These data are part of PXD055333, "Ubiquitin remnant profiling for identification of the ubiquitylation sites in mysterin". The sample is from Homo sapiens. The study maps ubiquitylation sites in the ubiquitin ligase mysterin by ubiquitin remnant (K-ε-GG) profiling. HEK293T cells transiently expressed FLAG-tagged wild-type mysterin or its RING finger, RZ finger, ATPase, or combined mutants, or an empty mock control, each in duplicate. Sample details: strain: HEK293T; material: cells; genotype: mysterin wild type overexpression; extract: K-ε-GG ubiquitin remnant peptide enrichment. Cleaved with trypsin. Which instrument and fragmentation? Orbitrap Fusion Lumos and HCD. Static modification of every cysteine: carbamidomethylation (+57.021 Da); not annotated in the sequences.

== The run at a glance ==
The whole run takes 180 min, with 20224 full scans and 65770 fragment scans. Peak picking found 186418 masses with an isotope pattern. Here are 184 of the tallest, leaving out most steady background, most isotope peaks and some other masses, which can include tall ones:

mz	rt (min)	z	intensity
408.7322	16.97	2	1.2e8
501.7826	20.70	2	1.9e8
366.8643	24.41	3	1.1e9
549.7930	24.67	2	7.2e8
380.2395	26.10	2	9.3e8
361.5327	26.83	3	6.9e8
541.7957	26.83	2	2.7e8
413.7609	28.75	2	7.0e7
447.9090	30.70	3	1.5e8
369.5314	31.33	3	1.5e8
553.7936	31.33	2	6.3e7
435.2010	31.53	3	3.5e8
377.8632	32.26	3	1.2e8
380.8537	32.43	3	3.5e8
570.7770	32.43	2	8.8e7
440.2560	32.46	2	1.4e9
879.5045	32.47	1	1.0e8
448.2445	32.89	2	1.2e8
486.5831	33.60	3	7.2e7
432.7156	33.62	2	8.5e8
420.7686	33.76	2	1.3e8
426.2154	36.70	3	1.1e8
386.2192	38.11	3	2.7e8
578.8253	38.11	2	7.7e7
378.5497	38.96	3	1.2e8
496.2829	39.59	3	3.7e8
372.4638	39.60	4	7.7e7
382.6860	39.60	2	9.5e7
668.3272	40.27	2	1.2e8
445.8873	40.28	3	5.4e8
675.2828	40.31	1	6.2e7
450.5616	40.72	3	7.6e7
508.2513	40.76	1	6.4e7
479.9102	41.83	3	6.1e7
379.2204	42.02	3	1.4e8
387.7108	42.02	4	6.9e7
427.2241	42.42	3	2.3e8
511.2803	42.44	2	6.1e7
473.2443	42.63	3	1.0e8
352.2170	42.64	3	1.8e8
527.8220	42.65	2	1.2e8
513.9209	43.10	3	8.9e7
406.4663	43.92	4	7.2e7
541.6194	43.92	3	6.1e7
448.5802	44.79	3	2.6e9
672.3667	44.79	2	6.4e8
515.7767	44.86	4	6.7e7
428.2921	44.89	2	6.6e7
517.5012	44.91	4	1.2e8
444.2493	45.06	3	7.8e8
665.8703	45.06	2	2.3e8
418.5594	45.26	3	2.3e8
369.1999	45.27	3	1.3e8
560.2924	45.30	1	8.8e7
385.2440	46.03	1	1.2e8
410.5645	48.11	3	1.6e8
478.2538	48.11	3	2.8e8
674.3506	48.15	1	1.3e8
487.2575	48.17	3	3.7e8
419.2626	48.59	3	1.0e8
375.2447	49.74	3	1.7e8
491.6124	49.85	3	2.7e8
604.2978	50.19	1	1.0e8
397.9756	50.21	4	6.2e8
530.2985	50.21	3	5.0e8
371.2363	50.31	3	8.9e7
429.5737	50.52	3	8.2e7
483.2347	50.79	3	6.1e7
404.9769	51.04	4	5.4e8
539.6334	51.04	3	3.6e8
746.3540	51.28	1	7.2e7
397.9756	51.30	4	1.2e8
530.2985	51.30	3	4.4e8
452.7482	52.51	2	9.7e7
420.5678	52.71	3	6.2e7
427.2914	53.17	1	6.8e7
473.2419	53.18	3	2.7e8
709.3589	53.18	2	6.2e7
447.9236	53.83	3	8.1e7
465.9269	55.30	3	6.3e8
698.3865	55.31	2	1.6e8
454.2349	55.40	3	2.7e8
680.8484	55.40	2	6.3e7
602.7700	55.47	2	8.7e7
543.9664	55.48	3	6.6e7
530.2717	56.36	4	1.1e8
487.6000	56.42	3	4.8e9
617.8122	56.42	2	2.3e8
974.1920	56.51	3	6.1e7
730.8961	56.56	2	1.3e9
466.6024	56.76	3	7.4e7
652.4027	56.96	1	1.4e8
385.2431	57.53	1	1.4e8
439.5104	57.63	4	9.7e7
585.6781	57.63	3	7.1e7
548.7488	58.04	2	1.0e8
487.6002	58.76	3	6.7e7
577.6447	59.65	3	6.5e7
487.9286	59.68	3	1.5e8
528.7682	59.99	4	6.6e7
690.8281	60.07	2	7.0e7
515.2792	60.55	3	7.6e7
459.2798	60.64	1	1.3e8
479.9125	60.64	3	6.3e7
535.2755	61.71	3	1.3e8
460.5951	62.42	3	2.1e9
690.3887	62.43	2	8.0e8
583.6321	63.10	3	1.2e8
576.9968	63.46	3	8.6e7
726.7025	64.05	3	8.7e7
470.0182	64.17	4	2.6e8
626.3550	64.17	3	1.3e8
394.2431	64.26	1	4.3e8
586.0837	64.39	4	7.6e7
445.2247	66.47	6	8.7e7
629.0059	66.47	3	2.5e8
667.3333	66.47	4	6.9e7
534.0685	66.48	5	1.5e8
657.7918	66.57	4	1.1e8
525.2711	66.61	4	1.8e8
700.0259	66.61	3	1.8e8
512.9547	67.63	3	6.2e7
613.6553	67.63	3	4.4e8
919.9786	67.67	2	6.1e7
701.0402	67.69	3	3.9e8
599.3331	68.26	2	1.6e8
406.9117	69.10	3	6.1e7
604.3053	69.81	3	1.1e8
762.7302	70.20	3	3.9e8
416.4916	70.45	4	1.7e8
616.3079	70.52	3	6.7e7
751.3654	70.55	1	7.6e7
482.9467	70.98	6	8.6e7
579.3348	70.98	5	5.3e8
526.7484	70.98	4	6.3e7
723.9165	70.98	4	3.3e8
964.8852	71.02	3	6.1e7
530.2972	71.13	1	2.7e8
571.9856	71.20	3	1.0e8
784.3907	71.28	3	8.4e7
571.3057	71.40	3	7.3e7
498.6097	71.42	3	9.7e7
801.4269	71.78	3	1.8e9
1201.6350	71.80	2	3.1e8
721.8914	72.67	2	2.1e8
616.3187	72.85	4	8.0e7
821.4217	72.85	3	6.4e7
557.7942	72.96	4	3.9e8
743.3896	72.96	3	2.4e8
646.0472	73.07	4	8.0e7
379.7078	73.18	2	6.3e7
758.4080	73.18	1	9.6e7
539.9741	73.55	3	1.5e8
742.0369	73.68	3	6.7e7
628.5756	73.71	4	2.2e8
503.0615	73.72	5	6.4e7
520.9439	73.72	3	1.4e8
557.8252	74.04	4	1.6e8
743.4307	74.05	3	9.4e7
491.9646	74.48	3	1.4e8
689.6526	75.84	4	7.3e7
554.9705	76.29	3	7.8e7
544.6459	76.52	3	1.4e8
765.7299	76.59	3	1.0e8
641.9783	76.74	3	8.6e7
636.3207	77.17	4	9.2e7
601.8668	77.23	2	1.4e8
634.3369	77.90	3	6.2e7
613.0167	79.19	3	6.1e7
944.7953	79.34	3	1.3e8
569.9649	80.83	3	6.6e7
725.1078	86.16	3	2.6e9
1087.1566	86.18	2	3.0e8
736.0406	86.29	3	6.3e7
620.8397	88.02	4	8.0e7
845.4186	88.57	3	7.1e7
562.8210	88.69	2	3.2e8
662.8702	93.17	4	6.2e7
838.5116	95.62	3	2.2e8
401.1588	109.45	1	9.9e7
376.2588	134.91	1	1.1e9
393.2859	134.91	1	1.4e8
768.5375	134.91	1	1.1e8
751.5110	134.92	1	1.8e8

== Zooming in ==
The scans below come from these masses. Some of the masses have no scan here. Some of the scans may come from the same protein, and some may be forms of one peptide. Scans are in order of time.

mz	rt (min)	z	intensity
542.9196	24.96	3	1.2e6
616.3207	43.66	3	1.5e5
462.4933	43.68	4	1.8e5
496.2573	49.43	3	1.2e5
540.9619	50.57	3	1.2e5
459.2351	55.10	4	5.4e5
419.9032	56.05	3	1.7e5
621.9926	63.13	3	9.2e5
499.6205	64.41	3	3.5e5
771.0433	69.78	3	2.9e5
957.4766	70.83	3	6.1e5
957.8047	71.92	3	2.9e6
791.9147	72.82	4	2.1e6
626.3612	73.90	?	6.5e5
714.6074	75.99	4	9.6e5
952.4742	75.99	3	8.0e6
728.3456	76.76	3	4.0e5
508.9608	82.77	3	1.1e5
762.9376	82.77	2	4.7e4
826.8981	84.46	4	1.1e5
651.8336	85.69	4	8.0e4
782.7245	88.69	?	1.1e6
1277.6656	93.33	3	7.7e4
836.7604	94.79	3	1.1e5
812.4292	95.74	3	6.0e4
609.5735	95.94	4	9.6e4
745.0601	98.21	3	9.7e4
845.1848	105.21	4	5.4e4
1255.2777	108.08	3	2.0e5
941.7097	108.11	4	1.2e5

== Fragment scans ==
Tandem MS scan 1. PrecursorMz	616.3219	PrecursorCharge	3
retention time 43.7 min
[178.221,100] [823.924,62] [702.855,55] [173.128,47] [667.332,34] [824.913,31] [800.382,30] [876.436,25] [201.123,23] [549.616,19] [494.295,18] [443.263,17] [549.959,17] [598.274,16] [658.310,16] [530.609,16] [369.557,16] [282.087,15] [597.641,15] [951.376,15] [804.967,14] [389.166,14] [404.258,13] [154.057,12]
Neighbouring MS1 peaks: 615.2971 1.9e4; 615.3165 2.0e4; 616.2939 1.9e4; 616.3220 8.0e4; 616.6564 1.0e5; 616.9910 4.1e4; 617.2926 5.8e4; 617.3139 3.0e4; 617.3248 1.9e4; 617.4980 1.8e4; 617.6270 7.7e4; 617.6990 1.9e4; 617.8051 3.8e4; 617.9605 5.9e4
Hits:
#1 SLK[+114.0429]AGNASKDEIDSAVK 90%
From: Tryptophan--tRNA ligase, cytoplasmic (WARS1, P23381)
Explained peaks: 404.258 (y4+), 876.436 (y8+), 667.332 (y13++), 702.855 (y14++), 823.924 (y15++), 549.616 (y15+++), 201.123 (b2+), 443.263 (b3+), 173.128 (a2+)

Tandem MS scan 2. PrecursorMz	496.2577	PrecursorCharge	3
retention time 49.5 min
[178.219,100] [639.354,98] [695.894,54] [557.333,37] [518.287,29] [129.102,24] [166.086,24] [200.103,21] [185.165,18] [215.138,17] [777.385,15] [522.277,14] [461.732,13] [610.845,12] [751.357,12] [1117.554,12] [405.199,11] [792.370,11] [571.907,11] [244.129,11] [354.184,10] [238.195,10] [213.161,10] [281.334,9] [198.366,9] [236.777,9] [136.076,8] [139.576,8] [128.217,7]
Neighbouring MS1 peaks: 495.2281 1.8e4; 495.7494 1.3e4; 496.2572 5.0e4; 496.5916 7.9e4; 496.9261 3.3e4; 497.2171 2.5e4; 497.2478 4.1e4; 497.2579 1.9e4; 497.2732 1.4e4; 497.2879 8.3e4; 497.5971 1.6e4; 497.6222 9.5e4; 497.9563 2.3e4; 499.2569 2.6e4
Hits:
#1 AQLMK[+114.0429]EDPELAK 70%
#2 anything else 30%
From: E3 ubiquitin-protein ligase TRIP12 (TRIP12, Q14669), if the peptide is right
Explained peaks: 557.333 (y5+), 522.277 (y8++), 200.103 (b2+), 129.102 (y1-H2O+)

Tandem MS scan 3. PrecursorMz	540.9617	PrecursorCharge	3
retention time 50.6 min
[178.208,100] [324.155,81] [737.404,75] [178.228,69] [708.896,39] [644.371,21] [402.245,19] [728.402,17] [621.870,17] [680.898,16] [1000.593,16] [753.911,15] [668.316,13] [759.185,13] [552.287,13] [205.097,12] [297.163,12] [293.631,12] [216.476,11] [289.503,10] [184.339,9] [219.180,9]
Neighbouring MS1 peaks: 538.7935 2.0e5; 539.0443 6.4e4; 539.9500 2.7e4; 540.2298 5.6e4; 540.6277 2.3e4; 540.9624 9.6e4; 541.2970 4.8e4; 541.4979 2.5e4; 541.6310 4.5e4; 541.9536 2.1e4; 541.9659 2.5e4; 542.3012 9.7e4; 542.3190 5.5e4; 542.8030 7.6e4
Hits:
#1 FGSSK[+114.0429]IDKELINR 75%
#2 FGSSKIDK[+114.0429]ELINR 25%
Positional isomers that this scan does not fully resolve.
From: Tryptophan--tRNA ligase, cytoplasmic (WARS1, P23381)
Explained peaks for the leading candidate: 402.245 (y3+), 644.371 (y5+), 708.896 (y11++), 737.404 (y12++), 205.097 (b2+), 728.402 (y12-H2O++)

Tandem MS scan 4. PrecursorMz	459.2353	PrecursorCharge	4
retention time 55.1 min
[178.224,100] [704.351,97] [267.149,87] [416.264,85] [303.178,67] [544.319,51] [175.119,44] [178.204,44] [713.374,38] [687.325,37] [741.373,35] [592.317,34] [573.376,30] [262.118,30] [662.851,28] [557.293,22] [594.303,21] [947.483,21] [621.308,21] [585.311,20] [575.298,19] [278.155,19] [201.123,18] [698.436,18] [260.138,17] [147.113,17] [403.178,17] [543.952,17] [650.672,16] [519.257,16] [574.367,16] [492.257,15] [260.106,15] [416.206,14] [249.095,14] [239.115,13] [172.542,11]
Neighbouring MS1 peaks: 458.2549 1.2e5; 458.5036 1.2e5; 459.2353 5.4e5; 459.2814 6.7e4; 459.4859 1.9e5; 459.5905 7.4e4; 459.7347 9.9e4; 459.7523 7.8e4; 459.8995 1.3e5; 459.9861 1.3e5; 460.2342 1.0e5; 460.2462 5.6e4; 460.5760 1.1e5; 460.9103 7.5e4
Hits:
#1 FFNTHQLK[+114.0429]CQLQR 99%
From: E3 ubiquitin-protein ligase TRIP12 (TRIP12, Q14669)
Explained peaks: 175.119 (y1+), 303.178 (y2+), 416.264 (y3+), 544.319 (y4+), 704.351 (y5+), 662.851 (y9++), 713.374 (y10++), 687.325 (y5-NH3+), 267.149 (a2+), 239.115 (internal TH), 262.118 (internal FN), 403.178 (internal K[+114.0429]C)

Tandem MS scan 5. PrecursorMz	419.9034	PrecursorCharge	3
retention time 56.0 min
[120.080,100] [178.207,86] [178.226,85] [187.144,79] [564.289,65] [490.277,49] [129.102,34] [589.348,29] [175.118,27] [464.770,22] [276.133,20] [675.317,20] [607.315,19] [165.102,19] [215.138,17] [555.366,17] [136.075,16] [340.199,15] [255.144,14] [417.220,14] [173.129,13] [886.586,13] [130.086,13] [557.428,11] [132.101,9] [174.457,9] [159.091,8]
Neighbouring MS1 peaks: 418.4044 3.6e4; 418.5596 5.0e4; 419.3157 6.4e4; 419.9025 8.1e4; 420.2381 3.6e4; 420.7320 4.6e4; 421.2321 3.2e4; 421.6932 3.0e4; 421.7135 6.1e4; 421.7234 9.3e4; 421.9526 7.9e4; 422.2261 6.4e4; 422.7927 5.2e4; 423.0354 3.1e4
Hits:
#1 TIDPK[+114.0429]VAFPR 99%
From: RNA-binding protein Musashi homolog 1 (MSI1, O43347) (or a close relative)
Explained peaks: 175.118 (y1+), 490.277 (y4+), 589.348 (y5+), 464.770 (y7++), 215.138 (b2+), 255.144 (y2-NH3+), 187.144 (a2+), 340.199 (internal PK[+114.0429]), 120.080 (immonium F)

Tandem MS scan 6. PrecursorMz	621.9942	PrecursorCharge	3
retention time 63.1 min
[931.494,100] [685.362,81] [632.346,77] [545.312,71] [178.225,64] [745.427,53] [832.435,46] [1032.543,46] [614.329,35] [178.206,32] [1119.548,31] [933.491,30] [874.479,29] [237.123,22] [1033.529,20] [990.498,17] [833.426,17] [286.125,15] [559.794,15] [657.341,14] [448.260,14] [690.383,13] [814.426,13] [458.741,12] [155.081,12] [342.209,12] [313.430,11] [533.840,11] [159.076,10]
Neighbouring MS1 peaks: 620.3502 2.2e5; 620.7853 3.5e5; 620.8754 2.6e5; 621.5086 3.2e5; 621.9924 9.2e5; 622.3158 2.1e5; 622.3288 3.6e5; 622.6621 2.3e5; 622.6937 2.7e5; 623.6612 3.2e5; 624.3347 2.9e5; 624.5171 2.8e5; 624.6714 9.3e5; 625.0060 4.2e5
Hits:
#1 K[+114.0429]VTNGAFTGEISPGMIK 99%
From: Triosephosphate isomerase (TPI1, P60174)
Explained peaks: 448.260 (y4+), 545.312 (y5+), 632.346 (y6+), 745.427 (y7+), 874.479 (y8+), 931.494 (y9+), 1032.543 (y10+), 342.209 (b2+), 614.329 (b5+), 685.362 (b6+), 832.435 (b7+), 933.491 (b8+), 990.498 (b9+), 1119.548 (b10+), 814.426 (b7-H2O+), 155.081 (internal PG), 159.076 (internal TG), 286.125 (internal PGM)

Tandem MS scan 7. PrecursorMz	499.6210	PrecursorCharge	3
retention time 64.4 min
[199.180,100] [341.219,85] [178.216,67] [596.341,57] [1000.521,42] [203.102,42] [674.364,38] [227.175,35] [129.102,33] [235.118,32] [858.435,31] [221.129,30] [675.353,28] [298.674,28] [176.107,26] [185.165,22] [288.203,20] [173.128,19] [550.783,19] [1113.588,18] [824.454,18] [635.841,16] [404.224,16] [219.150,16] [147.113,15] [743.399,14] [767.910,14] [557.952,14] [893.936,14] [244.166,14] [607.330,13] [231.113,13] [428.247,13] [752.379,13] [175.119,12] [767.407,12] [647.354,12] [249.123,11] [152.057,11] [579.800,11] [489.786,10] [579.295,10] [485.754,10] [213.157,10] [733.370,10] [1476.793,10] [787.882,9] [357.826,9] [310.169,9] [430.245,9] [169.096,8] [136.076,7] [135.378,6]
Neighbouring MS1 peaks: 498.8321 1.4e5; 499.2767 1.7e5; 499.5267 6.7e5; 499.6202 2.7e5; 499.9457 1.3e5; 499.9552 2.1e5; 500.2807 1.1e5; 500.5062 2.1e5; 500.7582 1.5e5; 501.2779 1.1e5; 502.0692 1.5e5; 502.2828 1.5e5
Hits:
#1 LLLGK[+114.0429]DFPASPPK 99%
From: Ubiquitin-conjugating enzyme E2 S (UBE2S, Q16763)
Explained peaks: 147.113 (y1+), 244.166 (y2+), 341.219 (y3+), 428.247 (y4+), 596.341 (y6+), 298.674 (y6++), 743.399 (y7+), 858.435 (y8+), 550.783 (y9++), 579.295 (y10++), 635.841 (y11++), 227.175 (b2+), 129.102 (y1-H2O+), 199.180 (a2+), 579.800 (y10++ isotope)

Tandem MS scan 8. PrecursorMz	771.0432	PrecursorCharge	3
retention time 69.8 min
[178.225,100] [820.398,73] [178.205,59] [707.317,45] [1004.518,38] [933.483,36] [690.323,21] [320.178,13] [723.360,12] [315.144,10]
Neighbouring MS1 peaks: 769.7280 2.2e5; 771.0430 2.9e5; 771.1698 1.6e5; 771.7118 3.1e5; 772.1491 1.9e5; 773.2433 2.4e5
Hits:
#1 K[+114.0429]AMKGFGTDEQAIIDCLGSR 30%
#2 KAMK[+114.0429]GFGTDEQAIIDCLGSR 30%
#3 anything else 40%
Positional isomers that this scan does not fully resolve.
From: Annexin A11 (ANXA11, P50995), if the peptide is right
Explained peaks for the leading candidate: 707.317 (y6+), 820.398 (y7+), 933.483 (y8+), 1004.518 (y9+)

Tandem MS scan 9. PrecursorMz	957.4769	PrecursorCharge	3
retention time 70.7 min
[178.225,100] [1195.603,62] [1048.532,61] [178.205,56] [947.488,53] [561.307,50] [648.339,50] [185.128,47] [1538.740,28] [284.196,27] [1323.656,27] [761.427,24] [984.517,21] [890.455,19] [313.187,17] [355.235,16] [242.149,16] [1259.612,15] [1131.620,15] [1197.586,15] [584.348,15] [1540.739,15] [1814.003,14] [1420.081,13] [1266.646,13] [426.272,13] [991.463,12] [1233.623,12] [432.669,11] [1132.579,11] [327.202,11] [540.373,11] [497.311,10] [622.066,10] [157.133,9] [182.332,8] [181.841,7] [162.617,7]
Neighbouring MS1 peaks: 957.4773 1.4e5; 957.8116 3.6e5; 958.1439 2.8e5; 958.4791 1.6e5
Hits:
#1 IAVAAQNCYK[+114.0429]VTNGAFTGEISPGM[+15.9949]IK 98%
From: Triosephosphate isomerase (TPI1, P60174)
Explained peaks: 561.307 (y5+), 648.339 (y6+), 761.427 (y7+), 890.455 (y8+), 947.488 (y9+), 1048.532 (y10+), 1195.603 (y11+), 1266.646 (y12+), 1323.656 (y13+), 1538.740 (y15+), 185.128 (b2+), 284.196 (b3+), 355.235 (b4+), 426.272 (b5+), 991.463 (b9+), 1233.623 (b10+), 497.311 (y5-CH4SO+), 157.133 (a2+), 242.149 (internal AVA), 313.187 (internal AVAA)

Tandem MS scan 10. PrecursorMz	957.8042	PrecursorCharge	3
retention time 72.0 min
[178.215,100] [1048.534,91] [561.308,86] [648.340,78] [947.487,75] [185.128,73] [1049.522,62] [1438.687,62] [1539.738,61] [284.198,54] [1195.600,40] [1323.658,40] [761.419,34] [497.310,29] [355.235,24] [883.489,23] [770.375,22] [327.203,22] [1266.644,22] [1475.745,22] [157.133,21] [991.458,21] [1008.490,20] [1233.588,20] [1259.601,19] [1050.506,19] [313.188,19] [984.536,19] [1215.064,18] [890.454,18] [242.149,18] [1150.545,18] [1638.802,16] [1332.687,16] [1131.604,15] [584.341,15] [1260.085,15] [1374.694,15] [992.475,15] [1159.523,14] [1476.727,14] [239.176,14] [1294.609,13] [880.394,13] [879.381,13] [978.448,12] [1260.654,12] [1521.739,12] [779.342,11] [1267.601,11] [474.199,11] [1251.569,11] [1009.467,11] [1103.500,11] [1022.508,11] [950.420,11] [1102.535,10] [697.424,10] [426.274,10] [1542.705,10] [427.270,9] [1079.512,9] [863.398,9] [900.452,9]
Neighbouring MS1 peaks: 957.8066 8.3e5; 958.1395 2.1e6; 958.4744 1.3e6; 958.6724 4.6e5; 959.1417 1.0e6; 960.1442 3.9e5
Against scan 9, this peptide measures about 0.98 Da heavier. The peaks in common include that scan's y6+, y7+, y8+, y9+, y10+, y11+, y12+ and y13+. Moved by the same mass: that scan's y15+ to 1539.738.
Hits:
#1 IAVAAQNCYK[+114.0429]VTN[+0.9840]GAFTGEISPGM[+15.9949]IK 90%
From: Triosephosphate isomerase (TPI1, P60174)
Explained peaks: 561.308 (y5+), 648.340 (y6+), 761.419 (y7+), 890.454 (y8+), 947.487 (y9+), 1048.534 (y10+), 1195.600 (y11+), 1266.644 (y12+), 1323.658 (y13+), 1438.687 (y14+), 1539.738 (y15+), 770.375 (y15++), 1638.802 (y16+), 1022.508 (y18++), 1102.535 (y19++), 1294.609 (y23++), 185.128 (b2+), 284.198 (b3+), 355.235 (b4+), 426.274 (b5+), 991.458 (b9+), 1233.588 (b10+), 1332.687 (b11+), 497.310 (y5-CH4SO+), 584.341 (y6-CH4SO+), 697.424 (y7-CH4SO+), 883.489 (y9-CH4SO+), 984.536 (y10-CH4SO+), 1131.604 (y11-CH4SO+), 1374.694 (y14-CH4SO+), 1475.745 (y15-CH4SO+), 1521.739 (y15-H2O+), 1150.545 (y20-H2O++), 1215.064 (y21-NH3++), 157.133 (a2+), 242.149 (internal AVA), 313.188 (internal AVAA)

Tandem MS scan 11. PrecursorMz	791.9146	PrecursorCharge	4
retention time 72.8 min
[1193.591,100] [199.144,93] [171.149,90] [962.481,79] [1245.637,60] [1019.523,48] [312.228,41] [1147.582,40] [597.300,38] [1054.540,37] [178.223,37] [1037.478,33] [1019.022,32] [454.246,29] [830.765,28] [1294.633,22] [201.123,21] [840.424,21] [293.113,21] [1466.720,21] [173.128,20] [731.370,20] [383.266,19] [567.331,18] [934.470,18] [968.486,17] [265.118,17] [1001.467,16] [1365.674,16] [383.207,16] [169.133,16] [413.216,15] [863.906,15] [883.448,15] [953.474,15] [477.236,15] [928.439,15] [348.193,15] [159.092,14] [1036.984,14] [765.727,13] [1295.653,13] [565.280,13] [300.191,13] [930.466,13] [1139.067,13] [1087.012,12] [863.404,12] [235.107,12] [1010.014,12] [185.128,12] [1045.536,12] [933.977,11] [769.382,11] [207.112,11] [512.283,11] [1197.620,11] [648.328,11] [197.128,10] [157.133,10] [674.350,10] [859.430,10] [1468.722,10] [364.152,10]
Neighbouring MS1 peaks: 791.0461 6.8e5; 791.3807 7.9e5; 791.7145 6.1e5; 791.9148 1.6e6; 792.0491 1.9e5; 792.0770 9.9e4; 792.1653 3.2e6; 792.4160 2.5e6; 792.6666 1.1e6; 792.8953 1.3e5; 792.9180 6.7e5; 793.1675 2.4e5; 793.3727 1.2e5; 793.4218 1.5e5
Hits:
#1 VVLAYEPVWAIGTGK[+114.0429]TATPQQAQEVHEK 99%
From: Triosephosphate isomerase (TPI1, P60174)
Explained peaks: 413.216 (y3+), 207.112 (y3++), 512.283 (y4+), 769.382 (y6+), 840.424 (y7+), 968.486 (y8+), 1193.591 (y10+), 597.300 (y10++), 1294.633 (y11+), 1365.674 (y12+), 1466.720 (y13+), 883.448 (y15++), 933.977 (y16++), 962.481 (y17++), 1019.022 (y18++), 1054.540 (y19++), 1147.582 (y20++), 1245.637 (y22++), 830.765 (y22+++), 199.144 (b2+), 312.228 (b3+), 383.266 (b4+), 953.474 (y17-H2O++), 1010.014 (y18-H2O++), 1045.536 (y19-H2O++), 1139.067 (y20-NH3++), 171.149 (a2+), 157.133 (internal LA-CO), 169.133 (internal PV-CO), 185.128 (internal LA), 197.128 (internal PV), 235.107 (internal AY), 265.118 (internal YE-CO), 293.113 (internal YE), 348.193 (internal LAY), 364.152 (internal AYE), 383.207 (internal PVW), 454.246 (internal PVWA), 477.236 (internal LAYE), 567.331 (internal PVWAI), 159.092 (immonium W), 1019.523 (y18++ isotope)

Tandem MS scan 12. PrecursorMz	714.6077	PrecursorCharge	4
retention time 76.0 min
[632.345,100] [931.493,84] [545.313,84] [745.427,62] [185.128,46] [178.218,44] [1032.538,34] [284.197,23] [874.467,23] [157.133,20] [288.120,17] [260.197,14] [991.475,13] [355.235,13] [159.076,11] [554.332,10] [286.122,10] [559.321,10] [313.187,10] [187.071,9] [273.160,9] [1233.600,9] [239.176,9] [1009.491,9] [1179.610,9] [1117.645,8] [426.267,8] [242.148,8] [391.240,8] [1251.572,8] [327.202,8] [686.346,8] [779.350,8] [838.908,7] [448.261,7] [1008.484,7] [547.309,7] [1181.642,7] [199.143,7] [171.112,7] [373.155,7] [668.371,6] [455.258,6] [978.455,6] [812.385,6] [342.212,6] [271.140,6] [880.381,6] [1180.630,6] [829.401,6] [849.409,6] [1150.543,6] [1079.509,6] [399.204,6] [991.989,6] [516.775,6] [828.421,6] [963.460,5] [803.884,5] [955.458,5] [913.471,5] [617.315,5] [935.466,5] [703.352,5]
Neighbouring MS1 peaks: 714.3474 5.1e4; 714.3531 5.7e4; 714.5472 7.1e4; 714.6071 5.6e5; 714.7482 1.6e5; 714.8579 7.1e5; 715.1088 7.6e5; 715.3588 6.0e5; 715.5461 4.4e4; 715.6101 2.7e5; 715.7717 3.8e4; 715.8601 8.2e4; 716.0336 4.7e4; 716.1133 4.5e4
Relative to scan 10, this peptide measures about 15.99 Da lighter. Shared peaks include that scan's b2+, b3+, b4+, b5+, b9+ and b10+. Shifted by that mass: that scan's y5+ to 545.313, y6+ to 632.345, y7+ to 745.427, y8+ to 874.467, y9+ to 931.493.
Hits:
#1 IAVAAQNCYK[+114.0429]VTN[+0.9840]GAFTGEISPGMIK 90%
From: Triosephosphate isomerase (TPI1, P60174)
Explained peaks: 260.197 (y2+), 391.240 (y3+), 448.261 (y4+), 545.313 (y5+), 273.160 (y5++), 632.345 (y6+), 745.427 (y7+), 874.467 (y8+), 931.493 (y9+), 1032.538 (y10+), 516.775 (y10++), 1179.610 (y11+), 185.128 (b2+), 284.197 (b3+), 355.235 (b4+), 426.267 (b5+), 554.332 (b6+), 668.371 (b7+), 991.475 (b9+), 1233.600 (b10+), 617.315 (b10++), 838.908 (b15++), 913.471 (y9-H2O+), 157.133 (a2+), 159.076 (internal TG), 171.112 (internal AV), 187.071 (internal GE), 242.148 (internal AVA), 271.140 (internal AAQ), 286.122 (internal PGM), 288.120 (internal TGE), 313.187 (internal AVAA), 342.212 (internal K[+114.0429]V), 373.155 (internal SPGM), 399.204 (internal PGMI)

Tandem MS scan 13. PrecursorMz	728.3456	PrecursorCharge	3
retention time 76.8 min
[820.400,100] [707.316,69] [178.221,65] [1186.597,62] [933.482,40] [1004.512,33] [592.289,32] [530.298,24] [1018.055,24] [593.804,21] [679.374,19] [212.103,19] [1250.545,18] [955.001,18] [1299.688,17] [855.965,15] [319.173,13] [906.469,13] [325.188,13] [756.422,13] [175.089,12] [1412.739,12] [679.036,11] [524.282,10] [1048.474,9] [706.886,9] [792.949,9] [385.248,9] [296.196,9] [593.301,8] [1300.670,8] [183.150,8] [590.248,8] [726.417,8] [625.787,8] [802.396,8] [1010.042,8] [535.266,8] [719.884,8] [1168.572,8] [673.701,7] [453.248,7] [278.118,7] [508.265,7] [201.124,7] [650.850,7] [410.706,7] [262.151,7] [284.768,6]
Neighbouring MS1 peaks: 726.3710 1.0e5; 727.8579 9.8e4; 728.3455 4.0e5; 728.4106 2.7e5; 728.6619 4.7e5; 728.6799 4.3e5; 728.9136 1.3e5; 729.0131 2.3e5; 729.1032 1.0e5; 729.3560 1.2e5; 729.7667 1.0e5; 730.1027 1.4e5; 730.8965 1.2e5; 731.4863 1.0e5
Hits:
#1 AMK[+114.0429]GFGTDEQAIIDCLGSR 90%
From: Annexin A11 (ANXA11, P50995)
Explained peaks: 262.151 (y2+), 319.173 (y3+), 592.289 (y5+), 707.316 (y6+), 820.400 (y7+), 410.706 (y7++), 933.482 (y8+), 1004.512 (y9+), 1250.545 (b11+), 625.787 (b11++), 802.396 (y7-H2O+), 175.089 (a2+)

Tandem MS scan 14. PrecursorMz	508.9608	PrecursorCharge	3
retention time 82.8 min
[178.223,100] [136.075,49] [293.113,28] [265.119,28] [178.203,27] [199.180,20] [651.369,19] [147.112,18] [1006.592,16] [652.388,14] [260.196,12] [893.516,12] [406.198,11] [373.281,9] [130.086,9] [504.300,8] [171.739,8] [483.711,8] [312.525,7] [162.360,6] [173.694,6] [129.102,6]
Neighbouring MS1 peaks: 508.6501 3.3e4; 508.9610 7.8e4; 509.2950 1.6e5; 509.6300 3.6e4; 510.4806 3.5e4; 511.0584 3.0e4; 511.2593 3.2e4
Hits:
#1 YELLLK[+114.0429]DYLLK 99%
From: FYVE, RhoGEF and PH domain-containing protein 1 (FGD1, P98174)
Explained peaks: 147.112 (y1+), 260.196 (y2+), 373.281 (y3+), 651.369 (y5+), 893.516 (y6+), 1006.592 (y7+), 293.113 (b2+), 406.198 (b3+), 129.102 (y1-H2O+), 130.086 (y1-NH3+), 265.119 (a2+), 136.075 (immonium Y)

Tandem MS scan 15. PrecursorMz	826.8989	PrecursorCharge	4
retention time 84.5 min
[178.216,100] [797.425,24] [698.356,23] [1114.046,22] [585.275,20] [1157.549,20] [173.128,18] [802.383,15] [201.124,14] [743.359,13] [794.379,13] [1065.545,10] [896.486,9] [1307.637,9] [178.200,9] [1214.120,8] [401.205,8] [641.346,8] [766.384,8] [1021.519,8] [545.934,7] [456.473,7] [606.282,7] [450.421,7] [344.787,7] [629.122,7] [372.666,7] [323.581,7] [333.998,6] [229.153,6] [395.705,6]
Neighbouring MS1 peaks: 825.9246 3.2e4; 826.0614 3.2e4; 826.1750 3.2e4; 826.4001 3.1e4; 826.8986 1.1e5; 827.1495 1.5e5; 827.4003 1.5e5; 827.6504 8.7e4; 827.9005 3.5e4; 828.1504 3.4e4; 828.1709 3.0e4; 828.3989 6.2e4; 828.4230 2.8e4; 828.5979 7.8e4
Hits:
#1 VTN[+0.9840]GAFTGEISPGMIK[+114.0429]DCGATWVVLGHSER 90%
From: Triosephosphate isomerase (TPI1, P60174)
Explained peaks: 585.275 (y5+), 698.356 (y6+), 797.425 (y7+), 896.486 (y8+), 1114.046 (y19++), 1157.549 (y20++), 1214.120 (y21++), 201.124 (b2+), 1065.545 (y9-NH3+), 173.128 (a2+), 401.205 (internal TGEI), 641.346 (internal PGMIK[+114.0429])

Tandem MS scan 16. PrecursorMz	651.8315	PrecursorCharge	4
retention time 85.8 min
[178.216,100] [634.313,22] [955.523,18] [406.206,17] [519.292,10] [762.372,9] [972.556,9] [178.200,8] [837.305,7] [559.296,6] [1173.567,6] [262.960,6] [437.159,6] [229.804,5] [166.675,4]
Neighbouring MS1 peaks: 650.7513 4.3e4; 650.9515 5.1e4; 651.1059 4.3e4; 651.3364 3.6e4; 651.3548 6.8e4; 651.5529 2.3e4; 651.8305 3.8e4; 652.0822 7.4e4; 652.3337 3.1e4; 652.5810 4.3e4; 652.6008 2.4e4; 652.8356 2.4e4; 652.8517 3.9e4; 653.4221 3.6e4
Hits:
#1 TVNREELLK[+114.0429]QAESVMQDLGSSR 60%
#2 anything else 40%
From: E3 ubiquitin-protein ligase TRIP12 (TRIP12, Q14669), if the peptide is right
Explained peaks: 406.206 (y4+), 519.292 (y5+), 634.313 (y6+), 762.372 (y7+), 955.523 (b8+)

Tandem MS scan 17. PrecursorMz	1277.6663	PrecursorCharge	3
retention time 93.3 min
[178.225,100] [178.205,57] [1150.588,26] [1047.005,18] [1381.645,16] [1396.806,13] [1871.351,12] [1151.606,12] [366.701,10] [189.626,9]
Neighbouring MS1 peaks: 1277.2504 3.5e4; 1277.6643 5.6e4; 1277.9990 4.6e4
Hits:
#1 K[+114.0429]QSLGELIGTLNAAKVPADTEVVCAPPTAYIDFAR selected as M+1 40%
#2 KQSLGELIGTLNAAK[+114.0429]VPADTEVVCAPPTAYIDFAR selected as M+1 20%
#3 anything else 40%
Positional isomers that this scan does not fully resolve.
From: Triosephosphate isomerase (TPI1, P60174), if the peptide is right
Explained peaks for the leading candidate: 1150.588 (y10+), 1381.645 (y12+), 1047.005 (y19++)

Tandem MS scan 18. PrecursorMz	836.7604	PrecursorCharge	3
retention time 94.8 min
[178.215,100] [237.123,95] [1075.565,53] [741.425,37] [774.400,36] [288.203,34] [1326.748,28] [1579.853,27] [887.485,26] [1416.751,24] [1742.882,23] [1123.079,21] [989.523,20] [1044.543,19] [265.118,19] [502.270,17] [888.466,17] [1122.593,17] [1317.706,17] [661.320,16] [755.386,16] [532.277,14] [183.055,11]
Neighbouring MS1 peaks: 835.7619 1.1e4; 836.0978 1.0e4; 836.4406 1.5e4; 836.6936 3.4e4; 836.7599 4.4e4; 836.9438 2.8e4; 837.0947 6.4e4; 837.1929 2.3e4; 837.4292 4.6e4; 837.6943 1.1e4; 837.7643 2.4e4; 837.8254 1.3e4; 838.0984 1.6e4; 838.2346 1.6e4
Hits:
#1 TYTGPFVYYVK[+114.0429]STLLEEDIR 99%
From: Spermatogenesis-associated protein 2 (SPATA2, Q9UM82)
Explained peaks: 288.203 (y2+), 532.277 (y4+), 661.320 (y5+), 774.400 (y6+), 887.485 (y7+), 1075.565 (y9+), 1317.706 (y10+), 1416.751 (y11+), 1579.853 (y12+), 1742.882 (y13+), 1122.593 (y18++), 265.118 (b2+), 237.123 (a2+)

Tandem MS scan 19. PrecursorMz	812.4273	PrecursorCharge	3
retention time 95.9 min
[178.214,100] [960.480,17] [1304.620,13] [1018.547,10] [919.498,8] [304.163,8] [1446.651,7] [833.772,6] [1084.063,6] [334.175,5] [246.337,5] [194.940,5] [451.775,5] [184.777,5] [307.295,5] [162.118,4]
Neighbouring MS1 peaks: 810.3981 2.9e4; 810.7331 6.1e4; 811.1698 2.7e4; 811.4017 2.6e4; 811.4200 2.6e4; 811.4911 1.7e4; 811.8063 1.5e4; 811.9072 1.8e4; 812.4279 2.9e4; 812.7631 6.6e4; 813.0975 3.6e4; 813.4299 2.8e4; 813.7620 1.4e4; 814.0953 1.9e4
Hits:
#1 VAHALAEGLGVIACIGEK[+114.0429]LDER 60%
#2 anything else 40%
From: Triosephosphate isomerase (TPI1, P60174), if the peptide is right
Explained peaks: 304.163 (y2+), 960.480 (y7+), 1304.620 (y10+), 919.498 (b10+)

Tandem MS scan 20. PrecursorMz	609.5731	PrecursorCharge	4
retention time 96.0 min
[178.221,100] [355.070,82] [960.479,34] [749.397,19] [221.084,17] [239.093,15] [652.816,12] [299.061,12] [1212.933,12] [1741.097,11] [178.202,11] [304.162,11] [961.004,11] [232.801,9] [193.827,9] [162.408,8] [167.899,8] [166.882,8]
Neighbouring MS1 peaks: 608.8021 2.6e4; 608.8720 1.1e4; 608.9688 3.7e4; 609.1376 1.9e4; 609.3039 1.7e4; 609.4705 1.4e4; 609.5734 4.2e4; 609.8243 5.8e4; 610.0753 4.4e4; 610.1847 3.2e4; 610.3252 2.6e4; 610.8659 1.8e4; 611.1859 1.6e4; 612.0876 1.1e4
Hits:
#1 VAHALAEGLGVIACIGEK[+114.0429]LDER 60%
#2 anything else 40%
From: Triosephosphate isomerase (TPI1, P60174), if the peptide is right
Explained peaks: 304.162 (y2+), 960.479 (y7+), 652.816 (y10++), 749.397 (b8+)

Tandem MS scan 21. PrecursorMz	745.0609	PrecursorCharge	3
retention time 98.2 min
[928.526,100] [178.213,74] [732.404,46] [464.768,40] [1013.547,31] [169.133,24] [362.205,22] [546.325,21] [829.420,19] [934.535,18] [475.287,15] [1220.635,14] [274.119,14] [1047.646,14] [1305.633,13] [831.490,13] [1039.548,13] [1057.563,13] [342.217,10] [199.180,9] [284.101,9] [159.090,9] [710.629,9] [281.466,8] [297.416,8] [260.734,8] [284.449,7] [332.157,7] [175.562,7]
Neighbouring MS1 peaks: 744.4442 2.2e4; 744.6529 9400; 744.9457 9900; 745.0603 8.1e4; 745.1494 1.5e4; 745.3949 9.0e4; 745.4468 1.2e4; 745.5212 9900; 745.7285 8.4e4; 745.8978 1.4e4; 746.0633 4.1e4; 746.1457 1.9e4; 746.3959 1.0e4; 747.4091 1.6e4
Hits:
#1 DWSK[+114.0429]VVLAYEPVWAIGTGK 90%
From: Triosephosphate isomerase (TPI1, P60174)
Explained peaks: 362.205 (y4+), 475.287 (y5+), 546.325 (y6+), 732.404 (y7+), 928.526 (y9+), 464.768 (y9++), 1057.563 (y10+), 1220.635 (y11+), 829.420 (b6+), 1013.547 (b8+), 1305.633 (b10+), 1039.548 (y10-H2O+), 284.101 (b2-H2O+), 274.119 (a2+), 159.090 (immonium W)

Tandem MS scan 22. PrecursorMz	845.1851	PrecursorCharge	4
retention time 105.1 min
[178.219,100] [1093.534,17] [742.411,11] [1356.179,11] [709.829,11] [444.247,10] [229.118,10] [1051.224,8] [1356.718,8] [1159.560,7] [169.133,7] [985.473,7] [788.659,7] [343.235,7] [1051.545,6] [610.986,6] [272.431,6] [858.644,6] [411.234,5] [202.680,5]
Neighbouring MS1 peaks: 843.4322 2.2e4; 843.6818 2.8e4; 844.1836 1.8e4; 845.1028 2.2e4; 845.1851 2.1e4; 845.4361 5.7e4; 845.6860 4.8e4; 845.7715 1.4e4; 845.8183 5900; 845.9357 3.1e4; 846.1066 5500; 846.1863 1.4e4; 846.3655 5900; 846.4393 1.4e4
Hits:
#1 VEPVGNAPLLALVHK[+114.0429]MNNCLSQMEQFPVK 60%
#2 anything else 40%
From: E3 ubiquitin-protein ligase TRIP12 (TRIP12, Q14669), if the peptide is right
Explained peaks: 343.235 (y3+), 1093.534 (y9+), 1356.179 (y22++), 229.118 (b2+)

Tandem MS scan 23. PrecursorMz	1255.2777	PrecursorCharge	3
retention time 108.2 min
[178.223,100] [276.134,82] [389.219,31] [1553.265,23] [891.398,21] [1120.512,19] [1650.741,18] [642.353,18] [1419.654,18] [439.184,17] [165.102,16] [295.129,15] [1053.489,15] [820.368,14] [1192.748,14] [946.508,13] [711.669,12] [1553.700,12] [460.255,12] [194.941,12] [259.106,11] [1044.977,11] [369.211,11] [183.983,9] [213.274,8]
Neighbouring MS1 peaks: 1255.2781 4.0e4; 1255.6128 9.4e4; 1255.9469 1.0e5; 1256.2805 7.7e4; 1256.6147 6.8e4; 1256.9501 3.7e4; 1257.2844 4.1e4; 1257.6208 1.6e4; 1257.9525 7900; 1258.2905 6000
Hits:
#1 FQIATVTEK[+114.0429]GVEIEGPLSTETNWDIAHMISGFE 90%
From: Proteasome subunit beta type-4 (PSMB4, P28070)
Explained peaks: 295.129 (y2+), 439.184 (y4+), 820.368 (y7+), 891.398 (y8+), 1419.654 (y12+), 276.134 (b2+), 389.219 (b3+), 460.255 (b4+), 259.106 (b2-NH3+), 642.353 (b6-H2O+)

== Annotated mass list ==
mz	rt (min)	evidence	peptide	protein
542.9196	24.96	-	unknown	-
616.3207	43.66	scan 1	SLK[+114.0429]AGNASKDEIDSAVK	WARS1
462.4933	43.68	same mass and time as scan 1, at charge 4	SLK[+114.0429]AGNASKDEIDSAVK	WARS1
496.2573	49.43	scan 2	AQLMK[+114.0429]EDPELAK (uncertain)	TRIP12, if the peptide is right
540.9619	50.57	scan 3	FGSSK[+114.0429]IDKELINR (site uncertain)	WARS1
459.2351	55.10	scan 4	FFNTHQLK[+114.0429]CQLQR	TRIP12
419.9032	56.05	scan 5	TIDPK[+114.0429]VAFPR	MSI1 (or a close relative)
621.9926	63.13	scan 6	K[+114.0429]VTNGAFTGEISPGMIK	TPI1
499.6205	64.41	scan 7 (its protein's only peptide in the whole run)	LLLGK[+114.0429]DFPASPPK	UBE2S (rests on one peptide)
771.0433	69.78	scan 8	K[+114.0429]AMKGFGTDEQAIIDCLGSR (only a guess)	ANXA11, if the peptide is right
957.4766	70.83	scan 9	IAVAAQNCYK[+114.0429]VTNGAFTGEISPGM[+15.9949]IK	TPI1
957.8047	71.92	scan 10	IAVAAQNCYK[+114.0429]VTN[+0.9840]GAFTGEISPGM[+15.9949]IK	TPI1
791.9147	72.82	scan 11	VVLAYEPVWAIGTGK[+114.0429]TATPQQAQEVHEK	TPI1
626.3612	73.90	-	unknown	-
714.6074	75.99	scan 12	IAVAAQNCYK[+114.0429]VTN[+0.9840]GAFTGEISPGMIK	TPI1
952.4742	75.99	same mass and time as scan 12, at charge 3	IAVAAQNCYK[+114.0429]VTN[+0.9840]GAFTGEISPGMIK	TPI1
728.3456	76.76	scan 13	AMK[+114.0429]GFGTDEQAIIDCLGSR	ANXA11
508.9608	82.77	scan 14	YELLLK[+114.0429]DYLLK	FGD1
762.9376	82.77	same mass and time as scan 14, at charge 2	YELLLK[+114.0429]DYLLK	FGD1
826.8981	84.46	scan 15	VTN[+0.9840]GAFTGEISPGMIK[+114.0429]DCGATWVVLGHSER	TPI1
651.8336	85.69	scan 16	TVNREELLK[+114.0429]QAESVMQDLGSSR (uncertain)	TRIP12, if the peptide is right
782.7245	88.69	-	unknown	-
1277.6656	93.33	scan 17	K[+114.0429]QSLGELIGTLNAAKVPADTEVVCAPPTAYIDFAR selected as M+1 (only a guess)	TPI1, if the peptide is right
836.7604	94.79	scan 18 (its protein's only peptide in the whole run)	TYTGPFVYYVK[+114.0429]STLLEEDIR	SPATA2 (rests on one peptide)
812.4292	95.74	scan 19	VAHALAEGLGVIACIGEK[+114.0429]LDER (uncertain)	TPI1, if the peptide is right
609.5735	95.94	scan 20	VAHALAEGLGVIACIGEK[+114.0429]LDER (uncertain)	TPI1, if the peptide is right
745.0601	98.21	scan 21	DWSK[+114.0429]VVLAYEPVWAIGTGK	TPI1
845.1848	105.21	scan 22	VEPVGNAPLLALVHK[+114.0429]MNNCLSQMEQFPVK (uncertain)	TRIP12, if the peptide is right
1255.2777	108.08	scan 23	FQIATVTEK[+114.0429]GVEIEGPLSTETNWDIAHMISGFE	PSMB4
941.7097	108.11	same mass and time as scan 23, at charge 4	FQIATVTEK[+114.0429]GVEIEGPLSTETNWDIAHMISGFE	PSMB4

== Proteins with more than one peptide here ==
- Scans 1 and 3: 2 peptides of Tryptophan--tRNA ligase, cytoplasmic (WARS1, P23381). These scans cover residues 25-41 and 107-119 of its 471 residues.
- Scans 6, 9, 10, 11, 12, 15 and 21: 5 peptides of Triosephosphate isomerase (TPI1, P60174). These scans cover residues 60-99 and 157-188 of its 249 residues. Scans 17, 19 and 20 may belong here too.